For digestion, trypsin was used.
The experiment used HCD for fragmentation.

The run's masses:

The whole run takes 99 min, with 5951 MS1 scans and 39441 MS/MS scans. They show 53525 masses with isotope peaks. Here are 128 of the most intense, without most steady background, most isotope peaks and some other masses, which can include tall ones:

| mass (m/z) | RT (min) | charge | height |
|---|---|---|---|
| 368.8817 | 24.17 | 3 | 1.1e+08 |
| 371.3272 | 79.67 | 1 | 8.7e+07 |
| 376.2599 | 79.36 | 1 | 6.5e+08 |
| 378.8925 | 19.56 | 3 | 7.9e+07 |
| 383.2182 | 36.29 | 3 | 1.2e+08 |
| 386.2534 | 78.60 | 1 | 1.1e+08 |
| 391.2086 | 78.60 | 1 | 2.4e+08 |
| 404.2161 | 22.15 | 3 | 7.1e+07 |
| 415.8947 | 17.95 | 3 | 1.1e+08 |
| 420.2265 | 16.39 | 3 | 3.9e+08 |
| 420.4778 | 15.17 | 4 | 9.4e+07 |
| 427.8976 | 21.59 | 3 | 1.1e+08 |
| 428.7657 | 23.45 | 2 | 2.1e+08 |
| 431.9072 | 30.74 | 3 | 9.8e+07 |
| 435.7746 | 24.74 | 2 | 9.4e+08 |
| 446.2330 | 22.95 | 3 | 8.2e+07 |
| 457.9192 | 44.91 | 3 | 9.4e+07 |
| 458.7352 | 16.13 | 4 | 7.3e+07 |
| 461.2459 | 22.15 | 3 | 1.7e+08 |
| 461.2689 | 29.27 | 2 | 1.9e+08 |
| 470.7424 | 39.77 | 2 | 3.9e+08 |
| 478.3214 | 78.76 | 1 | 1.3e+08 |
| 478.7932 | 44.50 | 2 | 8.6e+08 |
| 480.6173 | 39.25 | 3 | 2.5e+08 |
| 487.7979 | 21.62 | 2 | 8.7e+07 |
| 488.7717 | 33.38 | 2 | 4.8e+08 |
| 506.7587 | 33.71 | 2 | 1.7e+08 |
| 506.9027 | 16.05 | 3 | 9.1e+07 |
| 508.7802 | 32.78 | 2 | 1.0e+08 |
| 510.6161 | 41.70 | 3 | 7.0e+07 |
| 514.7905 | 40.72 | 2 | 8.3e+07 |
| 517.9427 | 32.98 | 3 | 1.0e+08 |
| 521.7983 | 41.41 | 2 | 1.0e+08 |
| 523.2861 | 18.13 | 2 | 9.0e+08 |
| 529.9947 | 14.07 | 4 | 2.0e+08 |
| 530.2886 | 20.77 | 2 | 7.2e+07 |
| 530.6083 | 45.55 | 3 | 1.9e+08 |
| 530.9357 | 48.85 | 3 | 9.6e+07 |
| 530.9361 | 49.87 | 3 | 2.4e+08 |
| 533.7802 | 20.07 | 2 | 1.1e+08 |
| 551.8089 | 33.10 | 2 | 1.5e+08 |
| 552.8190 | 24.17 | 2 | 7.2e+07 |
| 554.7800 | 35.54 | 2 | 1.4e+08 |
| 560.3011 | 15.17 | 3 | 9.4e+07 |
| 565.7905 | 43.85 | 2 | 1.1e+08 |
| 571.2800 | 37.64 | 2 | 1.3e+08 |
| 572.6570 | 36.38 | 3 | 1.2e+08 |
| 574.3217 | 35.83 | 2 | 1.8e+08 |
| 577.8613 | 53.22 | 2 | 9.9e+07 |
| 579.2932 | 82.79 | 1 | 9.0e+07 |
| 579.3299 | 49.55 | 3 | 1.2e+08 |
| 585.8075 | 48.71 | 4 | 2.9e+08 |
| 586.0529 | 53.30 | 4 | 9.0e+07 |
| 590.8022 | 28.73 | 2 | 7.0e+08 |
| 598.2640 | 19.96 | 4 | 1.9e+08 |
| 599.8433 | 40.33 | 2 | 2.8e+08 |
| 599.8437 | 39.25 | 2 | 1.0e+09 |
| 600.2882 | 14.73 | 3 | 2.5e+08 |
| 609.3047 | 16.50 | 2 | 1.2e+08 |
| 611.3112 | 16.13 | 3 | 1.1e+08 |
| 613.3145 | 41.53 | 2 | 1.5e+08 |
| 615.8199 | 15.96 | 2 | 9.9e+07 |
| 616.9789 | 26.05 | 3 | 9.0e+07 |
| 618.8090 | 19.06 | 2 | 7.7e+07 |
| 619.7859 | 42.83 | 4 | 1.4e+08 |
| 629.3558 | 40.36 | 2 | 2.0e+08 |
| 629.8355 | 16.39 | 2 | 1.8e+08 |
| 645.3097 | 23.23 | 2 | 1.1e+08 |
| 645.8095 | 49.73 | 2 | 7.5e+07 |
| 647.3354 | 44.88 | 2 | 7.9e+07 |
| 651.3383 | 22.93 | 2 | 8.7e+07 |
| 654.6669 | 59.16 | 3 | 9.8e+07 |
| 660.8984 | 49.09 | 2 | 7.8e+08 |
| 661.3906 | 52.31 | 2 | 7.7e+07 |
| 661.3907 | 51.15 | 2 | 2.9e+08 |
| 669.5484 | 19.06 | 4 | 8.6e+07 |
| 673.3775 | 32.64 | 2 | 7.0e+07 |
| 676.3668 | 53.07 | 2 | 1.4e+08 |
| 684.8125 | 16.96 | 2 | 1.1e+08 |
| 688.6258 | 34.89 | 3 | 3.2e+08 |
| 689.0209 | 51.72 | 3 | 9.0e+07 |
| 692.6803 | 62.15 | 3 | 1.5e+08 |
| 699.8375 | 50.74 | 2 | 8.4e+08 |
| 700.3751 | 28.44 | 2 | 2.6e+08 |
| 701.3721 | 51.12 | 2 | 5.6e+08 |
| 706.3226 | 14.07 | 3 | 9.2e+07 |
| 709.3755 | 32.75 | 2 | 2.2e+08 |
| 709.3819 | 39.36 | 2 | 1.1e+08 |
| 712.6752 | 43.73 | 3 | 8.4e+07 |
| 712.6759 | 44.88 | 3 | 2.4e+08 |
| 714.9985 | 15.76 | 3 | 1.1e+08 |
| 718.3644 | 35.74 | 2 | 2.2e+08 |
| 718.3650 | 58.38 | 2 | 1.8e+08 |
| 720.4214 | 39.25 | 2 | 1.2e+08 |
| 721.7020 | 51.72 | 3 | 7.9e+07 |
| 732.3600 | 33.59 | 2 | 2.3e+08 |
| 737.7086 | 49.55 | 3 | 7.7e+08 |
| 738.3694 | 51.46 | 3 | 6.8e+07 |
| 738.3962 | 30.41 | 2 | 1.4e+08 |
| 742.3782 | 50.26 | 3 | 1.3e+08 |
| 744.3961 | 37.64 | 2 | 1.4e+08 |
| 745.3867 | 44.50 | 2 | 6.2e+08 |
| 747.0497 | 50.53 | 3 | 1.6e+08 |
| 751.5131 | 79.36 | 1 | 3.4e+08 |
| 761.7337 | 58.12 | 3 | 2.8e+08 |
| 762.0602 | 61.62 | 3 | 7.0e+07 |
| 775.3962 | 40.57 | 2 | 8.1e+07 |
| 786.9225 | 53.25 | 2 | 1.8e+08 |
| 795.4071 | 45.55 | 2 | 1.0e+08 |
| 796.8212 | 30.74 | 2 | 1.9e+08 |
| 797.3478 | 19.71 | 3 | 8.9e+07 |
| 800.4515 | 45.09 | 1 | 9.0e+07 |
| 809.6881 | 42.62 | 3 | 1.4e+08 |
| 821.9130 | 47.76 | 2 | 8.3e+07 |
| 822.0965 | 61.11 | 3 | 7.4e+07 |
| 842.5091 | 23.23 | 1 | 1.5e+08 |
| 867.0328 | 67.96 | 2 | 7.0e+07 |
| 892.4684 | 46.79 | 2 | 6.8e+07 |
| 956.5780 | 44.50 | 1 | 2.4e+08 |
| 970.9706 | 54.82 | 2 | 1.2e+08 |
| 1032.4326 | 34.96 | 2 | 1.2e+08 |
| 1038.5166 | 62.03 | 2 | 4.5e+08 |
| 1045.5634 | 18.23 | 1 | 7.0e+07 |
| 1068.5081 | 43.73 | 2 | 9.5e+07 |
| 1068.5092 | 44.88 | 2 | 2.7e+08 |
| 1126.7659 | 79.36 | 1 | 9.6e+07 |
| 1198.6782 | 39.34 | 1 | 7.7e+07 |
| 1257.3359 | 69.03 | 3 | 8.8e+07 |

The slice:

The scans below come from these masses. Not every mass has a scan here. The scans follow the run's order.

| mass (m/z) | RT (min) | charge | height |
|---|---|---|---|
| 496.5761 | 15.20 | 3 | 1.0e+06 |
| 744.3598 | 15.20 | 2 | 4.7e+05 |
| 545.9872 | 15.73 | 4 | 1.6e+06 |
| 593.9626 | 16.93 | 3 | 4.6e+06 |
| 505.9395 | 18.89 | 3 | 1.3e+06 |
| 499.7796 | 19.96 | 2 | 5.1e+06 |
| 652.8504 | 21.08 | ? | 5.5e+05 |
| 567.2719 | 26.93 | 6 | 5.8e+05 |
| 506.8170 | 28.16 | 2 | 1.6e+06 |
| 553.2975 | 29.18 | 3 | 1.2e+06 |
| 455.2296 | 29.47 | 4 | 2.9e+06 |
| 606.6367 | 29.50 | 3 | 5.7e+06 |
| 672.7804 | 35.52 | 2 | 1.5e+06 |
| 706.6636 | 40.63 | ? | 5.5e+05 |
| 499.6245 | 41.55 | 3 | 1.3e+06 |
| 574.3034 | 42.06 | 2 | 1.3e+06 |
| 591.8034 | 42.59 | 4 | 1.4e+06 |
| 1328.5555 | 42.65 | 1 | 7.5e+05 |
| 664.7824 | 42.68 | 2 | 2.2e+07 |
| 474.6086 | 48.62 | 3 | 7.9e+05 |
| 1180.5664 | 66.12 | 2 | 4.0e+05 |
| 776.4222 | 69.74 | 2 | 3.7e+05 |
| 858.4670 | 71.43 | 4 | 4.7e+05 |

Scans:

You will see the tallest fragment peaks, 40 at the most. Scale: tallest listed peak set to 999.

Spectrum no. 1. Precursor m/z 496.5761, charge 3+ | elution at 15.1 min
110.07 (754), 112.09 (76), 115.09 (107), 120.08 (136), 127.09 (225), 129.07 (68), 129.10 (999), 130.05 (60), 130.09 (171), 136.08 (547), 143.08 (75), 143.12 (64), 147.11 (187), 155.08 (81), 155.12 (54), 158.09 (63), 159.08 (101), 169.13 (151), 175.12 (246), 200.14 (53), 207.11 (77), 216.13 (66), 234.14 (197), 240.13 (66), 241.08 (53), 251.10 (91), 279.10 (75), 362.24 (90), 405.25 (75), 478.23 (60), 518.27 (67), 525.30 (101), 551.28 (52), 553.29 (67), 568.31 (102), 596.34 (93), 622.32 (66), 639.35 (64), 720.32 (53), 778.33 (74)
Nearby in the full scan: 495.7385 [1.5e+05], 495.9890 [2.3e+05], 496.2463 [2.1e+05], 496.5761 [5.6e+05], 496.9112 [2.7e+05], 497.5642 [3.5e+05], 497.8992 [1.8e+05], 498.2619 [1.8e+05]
Peak annotations: y1-H2O 129.10, Imm-Y 136.08, y2 234.14, y1 147.11, y1-NH3 130.09, y4 568.31, y3 405.25, b7 778.33, y2-H2O 216.13, y5-NH3 622.32, y5 639.35, b4 478.23, b2 200.14, y4-NH3 551.28
Candidate: AKDYANDAAYK(carb)SK
Confidence in the match: 85%
Competing matches: something else, probability 15%

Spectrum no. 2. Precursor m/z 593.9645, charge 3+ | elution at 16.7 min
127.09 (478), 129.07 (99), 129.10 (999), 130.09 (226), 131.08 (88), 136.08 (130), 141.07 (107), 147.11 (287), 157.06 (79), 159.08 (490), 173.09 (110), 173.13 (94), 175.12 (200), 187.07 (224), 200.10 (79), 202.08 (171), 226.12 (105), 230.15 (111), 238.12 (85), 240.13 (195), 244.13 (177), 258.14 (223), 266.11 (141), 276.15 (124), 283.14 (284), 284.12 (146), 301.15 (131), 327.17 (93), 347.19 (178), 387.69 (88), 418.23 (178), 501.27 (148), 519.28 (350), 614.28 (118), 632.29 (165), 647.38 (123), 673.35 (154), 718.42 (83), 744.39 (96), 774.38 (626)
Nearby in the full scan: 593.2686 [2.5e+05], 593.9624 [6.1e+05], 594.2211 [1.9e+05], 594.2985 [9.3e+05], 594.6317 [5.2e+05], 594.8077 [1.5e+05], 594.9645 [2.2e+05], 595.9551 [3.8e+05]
Peak annotations: nothing assigned
Candidate: none found

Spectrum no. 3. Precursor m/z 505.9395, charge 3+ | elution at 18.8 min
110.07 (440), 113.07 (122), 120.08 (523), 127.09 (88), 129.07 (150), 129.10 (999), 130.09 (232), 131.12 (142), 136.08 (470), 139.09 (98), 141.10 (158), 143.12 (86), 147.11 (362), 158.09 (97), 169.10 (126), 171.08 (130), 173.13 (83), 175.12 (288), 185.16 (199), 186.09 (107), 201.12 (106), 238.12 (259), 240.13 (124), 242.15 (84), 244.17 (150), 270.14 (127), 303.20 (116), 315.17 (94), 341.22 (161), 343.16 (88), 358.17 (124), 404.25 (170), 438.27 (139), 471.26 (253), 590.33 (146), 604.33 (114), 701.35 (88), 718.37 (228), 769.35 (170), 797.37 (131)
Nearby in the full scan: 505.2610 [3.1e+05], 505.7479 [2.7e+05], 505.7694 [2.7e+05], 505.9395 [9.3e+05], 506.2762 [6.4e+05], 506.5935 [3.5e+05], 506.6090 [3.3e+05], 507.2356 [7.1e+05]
Peak annotations: y1-H2O 129.10, y1 147.11, y1-NH3 130.09, y7 718.37, y4 404.25, y3 303.20, y6 604.33, a2 201.12, y7-NH3 701.35
Candidate: VEKN(deam)GGIVNAETGVK
Confidence in the match: 90%
Competing matches: none found

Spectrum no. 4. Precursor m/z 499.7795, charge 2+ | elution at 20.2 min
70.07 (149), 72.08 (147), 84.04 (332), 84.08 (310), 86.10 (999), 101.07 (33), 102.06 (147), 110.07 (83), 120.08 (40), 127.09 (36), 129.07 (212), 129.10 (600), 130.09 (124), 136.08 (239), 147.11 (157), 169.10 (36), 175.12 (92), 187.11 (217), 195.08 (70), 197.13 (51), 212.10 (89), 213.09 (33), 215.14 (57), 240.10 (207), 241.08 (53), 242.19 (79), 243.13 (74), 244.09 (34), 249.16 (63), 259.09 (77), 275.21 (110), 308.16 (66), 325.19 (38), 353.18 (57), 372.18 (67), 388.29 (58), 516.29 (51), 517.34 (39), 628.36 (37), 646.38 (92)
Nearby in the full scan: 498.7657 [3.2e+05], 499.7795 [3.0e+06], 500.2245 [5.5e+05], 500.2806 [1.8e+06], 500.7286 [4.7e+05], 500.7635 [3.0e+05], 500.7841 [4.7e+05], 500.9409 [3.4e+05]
Peak annotations: Imm-L/I 86.10, y1-H2O 129.10, a1 84.04, Imm-K-NH3 84.08, b2 240.10, y1 147.11, Imm-E 102.06, y1-NH3 130.09, y5 646.38, a2 212.10, y2-H2O 242.19, internal EE 259.09, internal IE 243.13, internal IEE 372.18, y3 388.29, b3 353.18, internal IE-CO 215.14, internal EE-H2O 241.08, a3 325.19, y5-H2O 628.36, Imm-Q 101.07
Candidate: (pyro)-QQIEEKLK
Confidence in the match: 95%
Competing matches: none found

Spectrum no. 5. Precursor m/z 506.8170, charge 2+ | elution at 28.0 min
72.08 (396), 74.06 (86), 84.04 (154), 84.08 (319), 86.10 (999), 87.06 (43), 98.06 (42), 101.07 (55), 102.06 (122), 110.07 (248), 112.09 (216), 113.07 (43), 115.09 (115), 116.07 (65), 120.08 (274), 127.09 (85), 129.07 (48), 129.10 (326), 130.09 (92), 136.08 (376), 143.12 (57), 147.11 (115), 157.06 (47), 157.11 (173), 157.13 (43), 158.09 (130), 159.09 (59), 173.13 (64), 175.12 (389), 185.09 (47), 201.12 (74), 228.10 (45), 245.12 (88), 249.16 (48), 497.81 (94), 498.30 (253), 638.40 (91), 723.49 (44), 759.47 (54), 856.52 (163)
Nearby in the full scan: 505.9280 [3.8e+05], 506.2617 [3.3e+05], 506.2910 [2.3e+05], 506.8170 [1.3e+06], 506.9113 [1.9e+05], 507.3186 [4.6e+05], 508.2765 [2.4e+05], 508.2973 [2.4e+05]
Peak annotations: Imm-L/I 86.10, y1 175.12, parent-NH3++ 498.30, Imm-R-NH3 112.09, y1-H2O 157.11, y8 856.52, y1-NH3 158.09, parent-H2O++ 497.81, b6 638.40, y2-NH3 245.12, y7 759.47
Candidate: RPSILALSR
Confidence in the match: 99%
Competing matches: none found

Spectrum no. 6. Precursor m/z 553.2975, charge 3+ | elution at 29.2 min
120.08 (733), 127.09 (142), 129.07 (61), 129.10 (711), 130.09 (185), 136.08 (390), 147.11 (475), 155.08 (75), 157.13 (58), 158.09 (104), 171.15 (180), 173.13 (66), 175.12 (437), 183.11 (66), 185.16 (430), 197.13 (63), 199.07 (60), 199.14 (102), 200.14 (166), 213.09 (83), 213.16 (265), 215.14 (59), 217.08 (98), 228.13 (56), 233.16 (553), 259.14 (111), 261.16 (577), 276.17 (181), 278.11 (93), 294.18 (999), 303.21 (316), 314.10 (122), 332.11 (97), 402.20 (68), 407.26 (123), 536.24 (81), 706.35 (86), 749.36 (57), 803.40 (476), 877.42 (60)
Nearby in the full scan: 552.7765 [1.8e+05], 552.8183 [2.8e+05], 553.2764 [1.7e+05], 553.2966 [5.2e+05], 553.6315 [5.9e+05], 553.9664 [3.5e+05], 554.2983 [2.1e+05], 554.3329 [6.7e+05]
Peak annotations: y8 803.40, y1 175.12, a2 185.16, y2 303.21, b2 213.16, internal DSE-H2O 314.10, y1-NH3 158.09, internal DSE 332.11, y7 706.35, y8++ 402.20
Candidate: IVVVDSELPGSGSDKR
Confidence in the match: 85%
Competing matches: something else, probability 15%

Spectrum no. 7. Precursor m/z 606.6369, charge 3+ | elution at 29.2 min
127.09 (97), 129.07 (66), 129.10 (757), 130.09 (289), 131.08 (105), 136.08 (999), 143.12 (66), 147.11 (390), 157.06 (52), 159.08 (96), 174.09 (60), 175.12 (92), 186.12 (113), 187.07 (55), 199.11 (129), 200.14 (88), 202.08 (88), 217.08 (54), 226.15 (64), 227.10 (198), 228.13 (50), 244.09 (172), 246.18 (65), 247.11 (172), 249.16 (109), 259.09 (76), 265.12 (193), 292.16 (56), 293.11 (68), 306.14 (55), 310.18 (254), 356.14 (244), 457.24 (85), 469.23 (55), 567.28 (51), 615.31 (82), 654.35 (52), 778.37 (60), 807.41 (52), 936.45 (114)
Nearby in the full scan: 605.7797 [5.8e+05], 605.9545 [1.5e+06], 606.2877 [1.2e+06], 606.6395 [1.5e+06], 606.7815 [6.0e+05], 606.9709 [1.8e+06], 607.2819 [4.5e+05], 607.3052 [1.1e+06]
Peak annotations: Imm-Y 136.08, y1-H2O 129.10, y1 147.11, y1-NH3 130.09, y2 310.18, internal PEE 356.14, y3 457.24, y5 615.31, b2 226.15, y6 778.37, y2-H2O 292.16, internal PEEI 469.23, internal SAF 306.14, b6 654.35
Candidate: KPEEIGKEEYSAFYK
Confidence in the match: 99%
Competing matches: none found

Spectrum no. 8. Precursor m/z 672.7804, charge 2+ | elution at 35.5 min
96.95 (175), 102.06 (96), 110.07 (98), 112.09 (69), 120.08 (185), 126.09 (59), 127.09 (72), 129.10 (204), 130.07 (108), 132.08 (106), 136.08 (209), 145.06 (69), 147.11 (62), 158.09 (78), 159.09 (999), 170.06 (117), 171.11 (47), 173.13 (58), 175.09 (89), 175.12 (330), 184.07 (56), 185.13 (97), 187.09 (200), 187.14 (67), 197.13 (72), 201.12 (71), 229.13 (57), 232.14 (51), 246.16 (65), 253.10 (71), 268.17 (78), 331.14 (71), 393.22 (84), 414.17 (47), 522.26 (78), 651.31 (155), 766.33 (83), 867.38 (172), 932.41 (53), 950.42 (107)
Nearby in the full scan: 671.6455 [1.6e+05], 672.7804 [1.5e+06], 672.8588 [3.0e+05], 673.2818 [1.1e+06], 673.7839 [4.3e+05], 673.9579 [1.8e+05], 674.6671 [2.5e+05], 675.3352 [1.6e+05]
Peak annotations: Imm-W 159.09, y1 175.12, Imm-F 120.08, y7 867.38, y5 651.31, y8-CH4SO 950.42, Imm-E 102.06, y3 393.22, y6 766.33, y1-NH3 158.09, y4 522.26, b3 331.14, Imm-R-NH3 112.09, b2 145.06, y2 246.16, y2-NH3 229.13, b4-CH4SO 414.17
Candidate: SGWM(ox)TDEEFAR
Confidence in the match: 99%
Competing matches: none found

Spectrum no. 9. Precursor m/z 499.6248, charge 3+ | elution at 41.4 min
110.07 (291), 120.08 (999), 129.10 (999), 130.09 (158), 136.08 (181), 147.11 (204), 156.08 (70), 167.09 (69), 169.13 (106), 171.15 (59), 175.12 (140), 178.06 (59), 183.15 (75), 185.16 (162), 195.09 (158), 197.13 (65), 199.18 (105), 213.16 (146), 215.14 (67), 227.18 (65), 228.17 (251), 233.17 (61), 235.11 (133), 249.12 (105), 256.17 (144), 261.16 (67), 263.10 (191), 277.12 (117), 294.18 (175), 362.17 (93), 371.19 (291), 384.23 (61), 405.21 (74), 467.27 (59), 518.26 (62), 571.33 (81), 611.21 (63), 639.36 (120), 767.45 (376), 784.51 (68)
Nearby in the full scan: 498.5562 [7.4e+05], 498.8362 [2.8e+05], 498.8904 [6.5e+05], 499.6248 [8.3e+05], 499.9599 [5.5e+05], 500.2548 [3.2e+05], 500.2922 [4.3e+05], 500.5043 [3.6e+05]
Peak annotations: Imm-F 120.08, a1 129.10, y7 767.45, b3 371.19, a2 228.17, y1 147.11, internal DF 263.10, internal VI-CO 185.16, y1-NH3 130.09, internal VI 213.16, b2 256.17, internal DF-CO 235.11, internal PV-CO 169.13, internal VDF 362.17, y5 571.33, internal PV 197.13, b4 518.26, y7++ 384.23, internal PVNR 467.27
Candidate: (cam)-VVDFVIPVNRPGK
Confidence in the match: 70%
Competing matches: something else, probability 30%

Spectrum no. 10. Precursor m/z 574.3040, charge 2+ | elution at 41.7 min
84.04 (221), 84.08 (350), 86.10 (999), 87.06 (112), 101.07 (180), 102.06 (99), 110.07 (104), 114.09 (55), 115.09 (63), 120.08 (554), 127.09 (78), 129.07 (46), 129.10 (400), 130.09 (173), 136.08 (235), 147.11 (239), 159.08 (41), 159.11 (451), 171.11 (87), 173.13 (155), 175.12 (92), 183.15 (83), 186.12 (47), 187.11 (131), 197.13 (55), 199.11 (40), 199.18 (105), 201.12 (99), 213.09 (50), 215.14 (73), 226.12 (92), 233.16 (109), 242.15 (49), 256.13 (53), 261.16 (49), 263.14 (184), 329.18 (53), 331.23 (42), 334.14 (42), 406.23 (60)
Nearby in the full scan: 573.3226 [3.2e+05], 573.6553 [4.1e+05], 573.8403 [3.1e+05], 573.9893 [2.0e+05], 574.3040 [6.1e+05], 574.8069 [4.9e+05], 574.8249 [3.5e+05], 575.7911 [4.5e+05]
Peak annotations: Imm-L/I 86.10, Imm-F 120.08, y1-H2O 129.10, Imm-K-NH3 84.08, y1 147.11, Imm-E-H2O 84.04, Imm-Q 101.07, y1-NH3 130.09, Imm-E 102.06, a2 171.11, internal FDA 334.14, y3 331.23, b2 199.11
Candidate: TPQEVFDALK
Confidence in the match: 90%
Competing matches: none found

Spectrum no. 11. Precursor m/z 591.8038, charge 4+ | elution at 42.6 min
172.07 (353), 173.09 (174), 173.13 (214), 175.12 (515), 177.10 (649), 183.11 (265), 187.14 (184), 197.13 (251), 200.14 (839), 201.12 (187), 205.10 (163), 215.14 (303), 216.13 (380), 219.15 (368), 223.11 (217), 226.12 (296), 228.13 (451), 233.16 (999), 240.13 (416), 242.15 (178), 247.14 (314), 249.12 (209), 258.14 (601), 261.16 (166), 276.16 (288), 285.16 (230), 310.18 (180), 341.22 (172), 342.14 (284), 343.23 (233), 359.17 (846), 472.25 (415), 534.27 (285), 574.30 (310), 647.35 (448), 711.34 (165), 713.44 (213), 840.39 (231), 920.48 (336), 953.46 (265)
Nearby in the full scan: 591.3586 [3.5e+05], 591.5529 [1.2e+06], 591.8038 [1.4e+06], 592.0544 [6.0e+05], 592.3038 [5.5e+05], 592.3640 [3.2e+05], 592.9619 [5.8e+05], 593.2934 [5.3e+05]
Peak annotations: a2 177.10, y2-H2O 258.14, b6 647.35, b9-NH3++ 472.25, y7-H2O 920.48, y2 276.16, b5 534.27, internal NIL 341.22, b2 205.10
Candidate: GFSKNILEASYNTRYETIEK picked at isotope +1
Confidence in the match: 60%
Competing matches: something else, probability 40%

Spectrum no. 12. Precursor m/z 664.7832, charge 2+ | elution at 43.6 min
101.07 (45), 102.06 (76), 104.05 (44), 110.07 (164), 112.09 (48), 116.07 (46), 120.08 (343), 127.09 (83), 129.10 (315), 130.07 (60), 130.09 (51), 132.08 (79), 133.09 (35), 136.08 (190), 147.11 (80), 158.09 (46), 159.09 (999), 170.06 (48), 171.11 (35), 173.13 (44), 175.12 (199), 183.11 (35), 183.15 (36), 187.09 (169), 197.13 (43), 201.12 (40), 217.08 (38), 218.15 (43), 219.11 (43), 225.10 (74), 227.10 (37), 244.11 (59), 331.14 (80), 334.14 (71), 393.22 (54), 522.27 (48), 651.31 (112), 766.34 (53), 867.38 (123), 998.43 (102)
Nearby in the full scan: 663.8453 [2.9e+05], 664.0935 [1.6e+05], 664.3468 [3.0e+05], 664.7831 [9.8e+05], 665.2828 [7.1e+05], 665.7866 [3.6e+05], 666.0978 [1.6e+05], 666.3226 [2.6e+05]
Against scan 8, the neutral mass is about 15.99 Da lighter. The peaks in common include scan 8's b3, y1, y3, y4, y5, y6 and y7.
Peak annotations: Imm-W 159.09, Imm-F 120.08, y1 175.12, y7 867.38, y5 651.31, y8 998.43, b3 331.14, Imm-E 102.06, internal GW 244.11, y3 393.22, y6 766.34, y4 522.27, Imm-R-NH3 112.09, y1-NH3 158.09, Imm-M 104.05, internal FA 219.11, internal TD 217.08
Candidate: SGWMTDEEFAR
Confidence in the match: 99%
Competing matches: none found

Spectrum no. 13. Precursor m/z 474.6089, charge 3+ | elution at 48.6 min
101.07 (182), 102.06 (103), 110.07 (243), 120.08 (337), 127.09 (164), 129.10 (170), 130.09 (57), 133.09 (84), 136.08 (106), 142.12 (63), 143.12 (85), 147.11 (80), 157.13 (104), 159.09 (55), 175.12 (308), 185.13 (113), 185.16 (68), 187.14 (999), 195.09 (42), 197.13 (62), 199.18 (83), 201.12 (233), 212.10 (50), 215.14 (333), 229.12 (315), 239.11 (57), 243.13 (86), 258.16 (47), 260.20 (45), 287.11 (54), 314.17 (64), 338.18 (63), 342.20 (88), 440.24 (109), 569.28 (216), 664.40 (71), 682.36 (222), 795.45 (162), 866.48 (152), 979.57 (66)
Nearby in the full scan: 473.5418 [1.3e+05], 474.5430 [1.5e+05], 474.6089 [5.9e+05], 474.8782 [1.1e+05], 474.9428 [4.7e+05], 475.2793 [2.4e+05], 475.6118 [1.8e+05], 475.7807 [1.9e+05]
Peak annotations: a2 187.14, b2 215.14, internal VE 229.12, y1 175.12, Imm-H 110.07, internal VE-CO 201.12, y5 682.36, y4 569.28, Imm-Q 101.07, y6 795.45, y7 866.48, internal LA 185.13, y3 440.24, internal LA-CO 157.13, Imm-E 102.06, internal LVE 342.20, internal EL 243.13, y8 979.57, internal ELA 314.17, b2-H2O 197.13
Candidate: TLVELALIEQHR
Confidence in the match: 99%
Competing matches: none found

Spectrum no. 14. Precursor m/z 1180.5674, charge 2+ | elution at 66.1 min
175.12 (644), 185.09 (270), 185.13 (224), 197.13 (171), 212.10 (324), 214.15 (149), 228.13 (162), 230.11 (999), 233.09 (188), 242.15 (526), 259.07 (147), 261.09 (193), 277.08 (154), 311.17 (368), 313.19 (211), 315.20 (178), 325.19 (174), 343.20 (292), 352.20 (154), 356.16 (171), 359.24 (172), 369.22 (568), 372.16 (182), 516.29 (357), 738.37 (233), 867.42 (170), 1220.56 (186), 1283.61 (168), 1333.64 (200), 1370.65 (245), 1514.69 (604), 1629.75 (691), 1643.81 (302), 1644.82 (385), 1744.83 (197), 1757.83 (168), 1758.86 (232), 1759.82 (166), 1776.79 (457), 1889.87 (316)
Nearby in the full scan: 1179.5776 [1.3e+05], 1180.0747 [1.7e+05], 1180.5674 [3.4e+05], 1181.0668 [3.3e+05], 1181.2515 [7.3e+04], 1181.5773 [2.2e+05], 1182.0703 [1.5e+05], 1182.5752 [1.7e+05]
Peak annotations: b3 230.11, y1 175.12, y14 1514.69, internal LQ 242.15, y16 1776.79, b3-H2O 212.10, y17 1889.87, b4 343.20, y12 1370.65, y6 738.37, internal AL 185.13, internal ALQ 313.19, a4 315.20, b4-H2O 325.19, y3 359.24, y7 867.42, y11 1283.61, internal LQ-CO 214.15
Candidate: SAALQLFDGSSSSLEESYEALR
Confidence in the match: 99%
Competing matches: none found

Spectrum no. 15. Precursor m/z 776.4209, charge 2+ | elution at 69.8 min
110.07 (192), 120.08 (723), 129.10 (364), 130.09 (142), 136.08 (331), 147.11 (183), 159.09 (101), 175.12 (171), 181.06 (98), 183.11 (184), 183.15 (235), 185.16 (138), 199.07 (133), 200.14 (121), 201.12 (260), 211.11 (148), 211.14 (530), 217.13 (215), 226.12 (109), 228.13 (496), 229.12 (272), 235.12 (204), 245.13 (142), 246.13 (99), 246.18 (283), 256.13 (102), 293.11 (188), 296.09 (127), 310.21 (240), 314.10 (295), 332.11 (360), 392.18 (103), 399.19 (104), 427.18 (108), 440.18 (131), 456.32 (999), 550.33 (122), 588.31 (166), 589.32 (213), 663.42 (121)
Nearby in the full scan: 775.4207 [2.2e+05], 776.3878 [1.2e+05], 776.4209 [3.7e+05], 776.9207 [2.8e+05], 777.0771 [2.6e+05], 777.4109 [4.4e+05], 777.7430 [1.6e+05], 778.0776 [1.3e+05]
Peak annotations: y4 456.32, Imm-F 120.08, y1-H2O 129.10, b3 332.11, Imm-Y 136.08, b3-H2O 314.10, y2 246.18, internal PLV 310.21, y1 147.11, y1-NH3 130.09, b2-H2O 199.07, internal EYF 440.18, b4-H2O 427.18, internal VEY 392.18
Candidate: ESDLVEYFIPLVK
Confidence in the match: 90%
Competing matches: none found

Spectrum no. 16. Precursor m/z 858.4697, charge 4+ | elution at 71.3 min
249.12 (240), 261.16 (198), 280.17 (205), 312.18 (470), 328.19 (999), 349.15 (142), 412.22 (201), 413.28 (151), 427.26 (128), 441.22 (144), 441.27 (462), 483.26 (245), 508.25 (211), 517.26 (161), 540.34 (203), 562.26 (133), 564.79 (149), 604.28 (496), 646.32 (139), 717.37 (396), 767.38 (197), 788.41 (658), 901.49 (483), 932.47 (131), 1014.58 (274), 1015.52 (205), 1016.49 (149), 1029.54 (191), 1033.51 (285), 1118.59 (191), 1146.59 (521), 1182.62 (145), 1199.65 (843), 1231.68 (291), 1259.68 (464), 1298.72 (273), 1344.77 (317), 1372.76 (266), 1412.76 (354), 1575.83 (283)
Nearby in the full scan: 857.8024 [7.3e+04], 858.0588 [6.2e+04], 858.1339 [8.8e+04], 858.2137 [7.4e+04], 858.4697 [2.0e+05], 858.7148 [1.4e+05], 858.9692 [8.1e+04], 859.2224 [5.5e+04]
Peak annotations: y10 1199.65, y6 788.41, b11 1146.59, y4 604.28, y7 901.49, b12 1259.68, y5 717.37, y12 1412.76, a13 1344.77, a12 1231.68, b10 1033.51, y13 1575.83, y8 1014.58, y11 1298.72, b13 1372.76, internal PSLNA 483.26, b2 249.12, b10-H2O++ 508.25, internal PSLN 412.22, a11 1118.59, y18++ 1029.54, b10++ 517.26, internal VSLL 413.28, b10-NH3 1016.49, b11-H2O++ 564.79, y10-NH3 1182.62, y3 441.22, internal NAY 349.15, internal PSLNAY 646.32
Candidate: TFSGNRPSVSLLLPSLNAYNVGQLLAIYEHR picked at isotope +1
Confidence in the match: 90%
Competing matches: none found

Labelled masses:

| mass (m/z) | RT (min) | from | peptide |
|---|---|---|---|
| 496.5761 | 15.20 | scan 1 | AKDYANDAAYK(carb)SK |
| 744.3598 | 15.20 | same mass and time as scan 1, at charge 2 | AKDYANDAAYK(carb)SK |
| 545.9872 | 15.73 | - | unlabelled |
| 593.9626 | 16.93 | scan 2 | unlabelled |
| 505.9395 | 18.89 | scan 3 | VEKN(deam)GGIVNAETGVK |
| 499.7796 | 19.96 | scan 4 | (pyro)-QQIEEKLK |
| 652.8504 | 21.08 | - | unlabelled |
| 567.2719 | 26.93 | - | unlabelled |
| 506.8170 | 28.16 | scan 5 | RPSILALSR |
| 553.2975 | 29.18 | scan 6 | IVVVDSELPGSGSDKR |
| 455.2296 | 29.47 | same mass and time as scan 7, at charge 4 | KPEEIGKEEYSAFYK |
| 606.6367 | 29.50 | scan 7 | KPEEIGKEEYSAFYK |
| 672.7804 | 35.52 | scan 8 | SGWM(ox)TDEEFAR |
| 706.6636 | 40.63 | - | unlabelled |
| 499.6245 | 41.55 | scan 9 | (cam)-VVDFVIPVNRPGK (uncertain) |
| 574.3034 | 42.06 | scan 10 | TPQEVFDALK |
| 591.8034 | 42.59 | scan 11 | GFSKNILEASYNTRYETIEK picked at isotope +1 (uncertain) |
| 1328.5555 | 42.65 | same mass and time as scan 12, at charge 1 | SGWMTDEEFAR |
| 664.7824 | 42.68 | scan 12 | SGWMTDEEFAR |
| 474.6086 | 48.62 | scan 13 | TLVELALIEQHR |
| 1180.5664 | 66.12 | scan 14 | SAALQLFDGSSSSLEESYEALR |
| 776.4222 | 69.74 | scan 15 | ESDLVEYFIPLVK |
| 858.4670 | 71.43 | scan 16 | TFSGNRPSVSLLLPSLNAYNVGQLLAIYEHR picked at isotope +1 |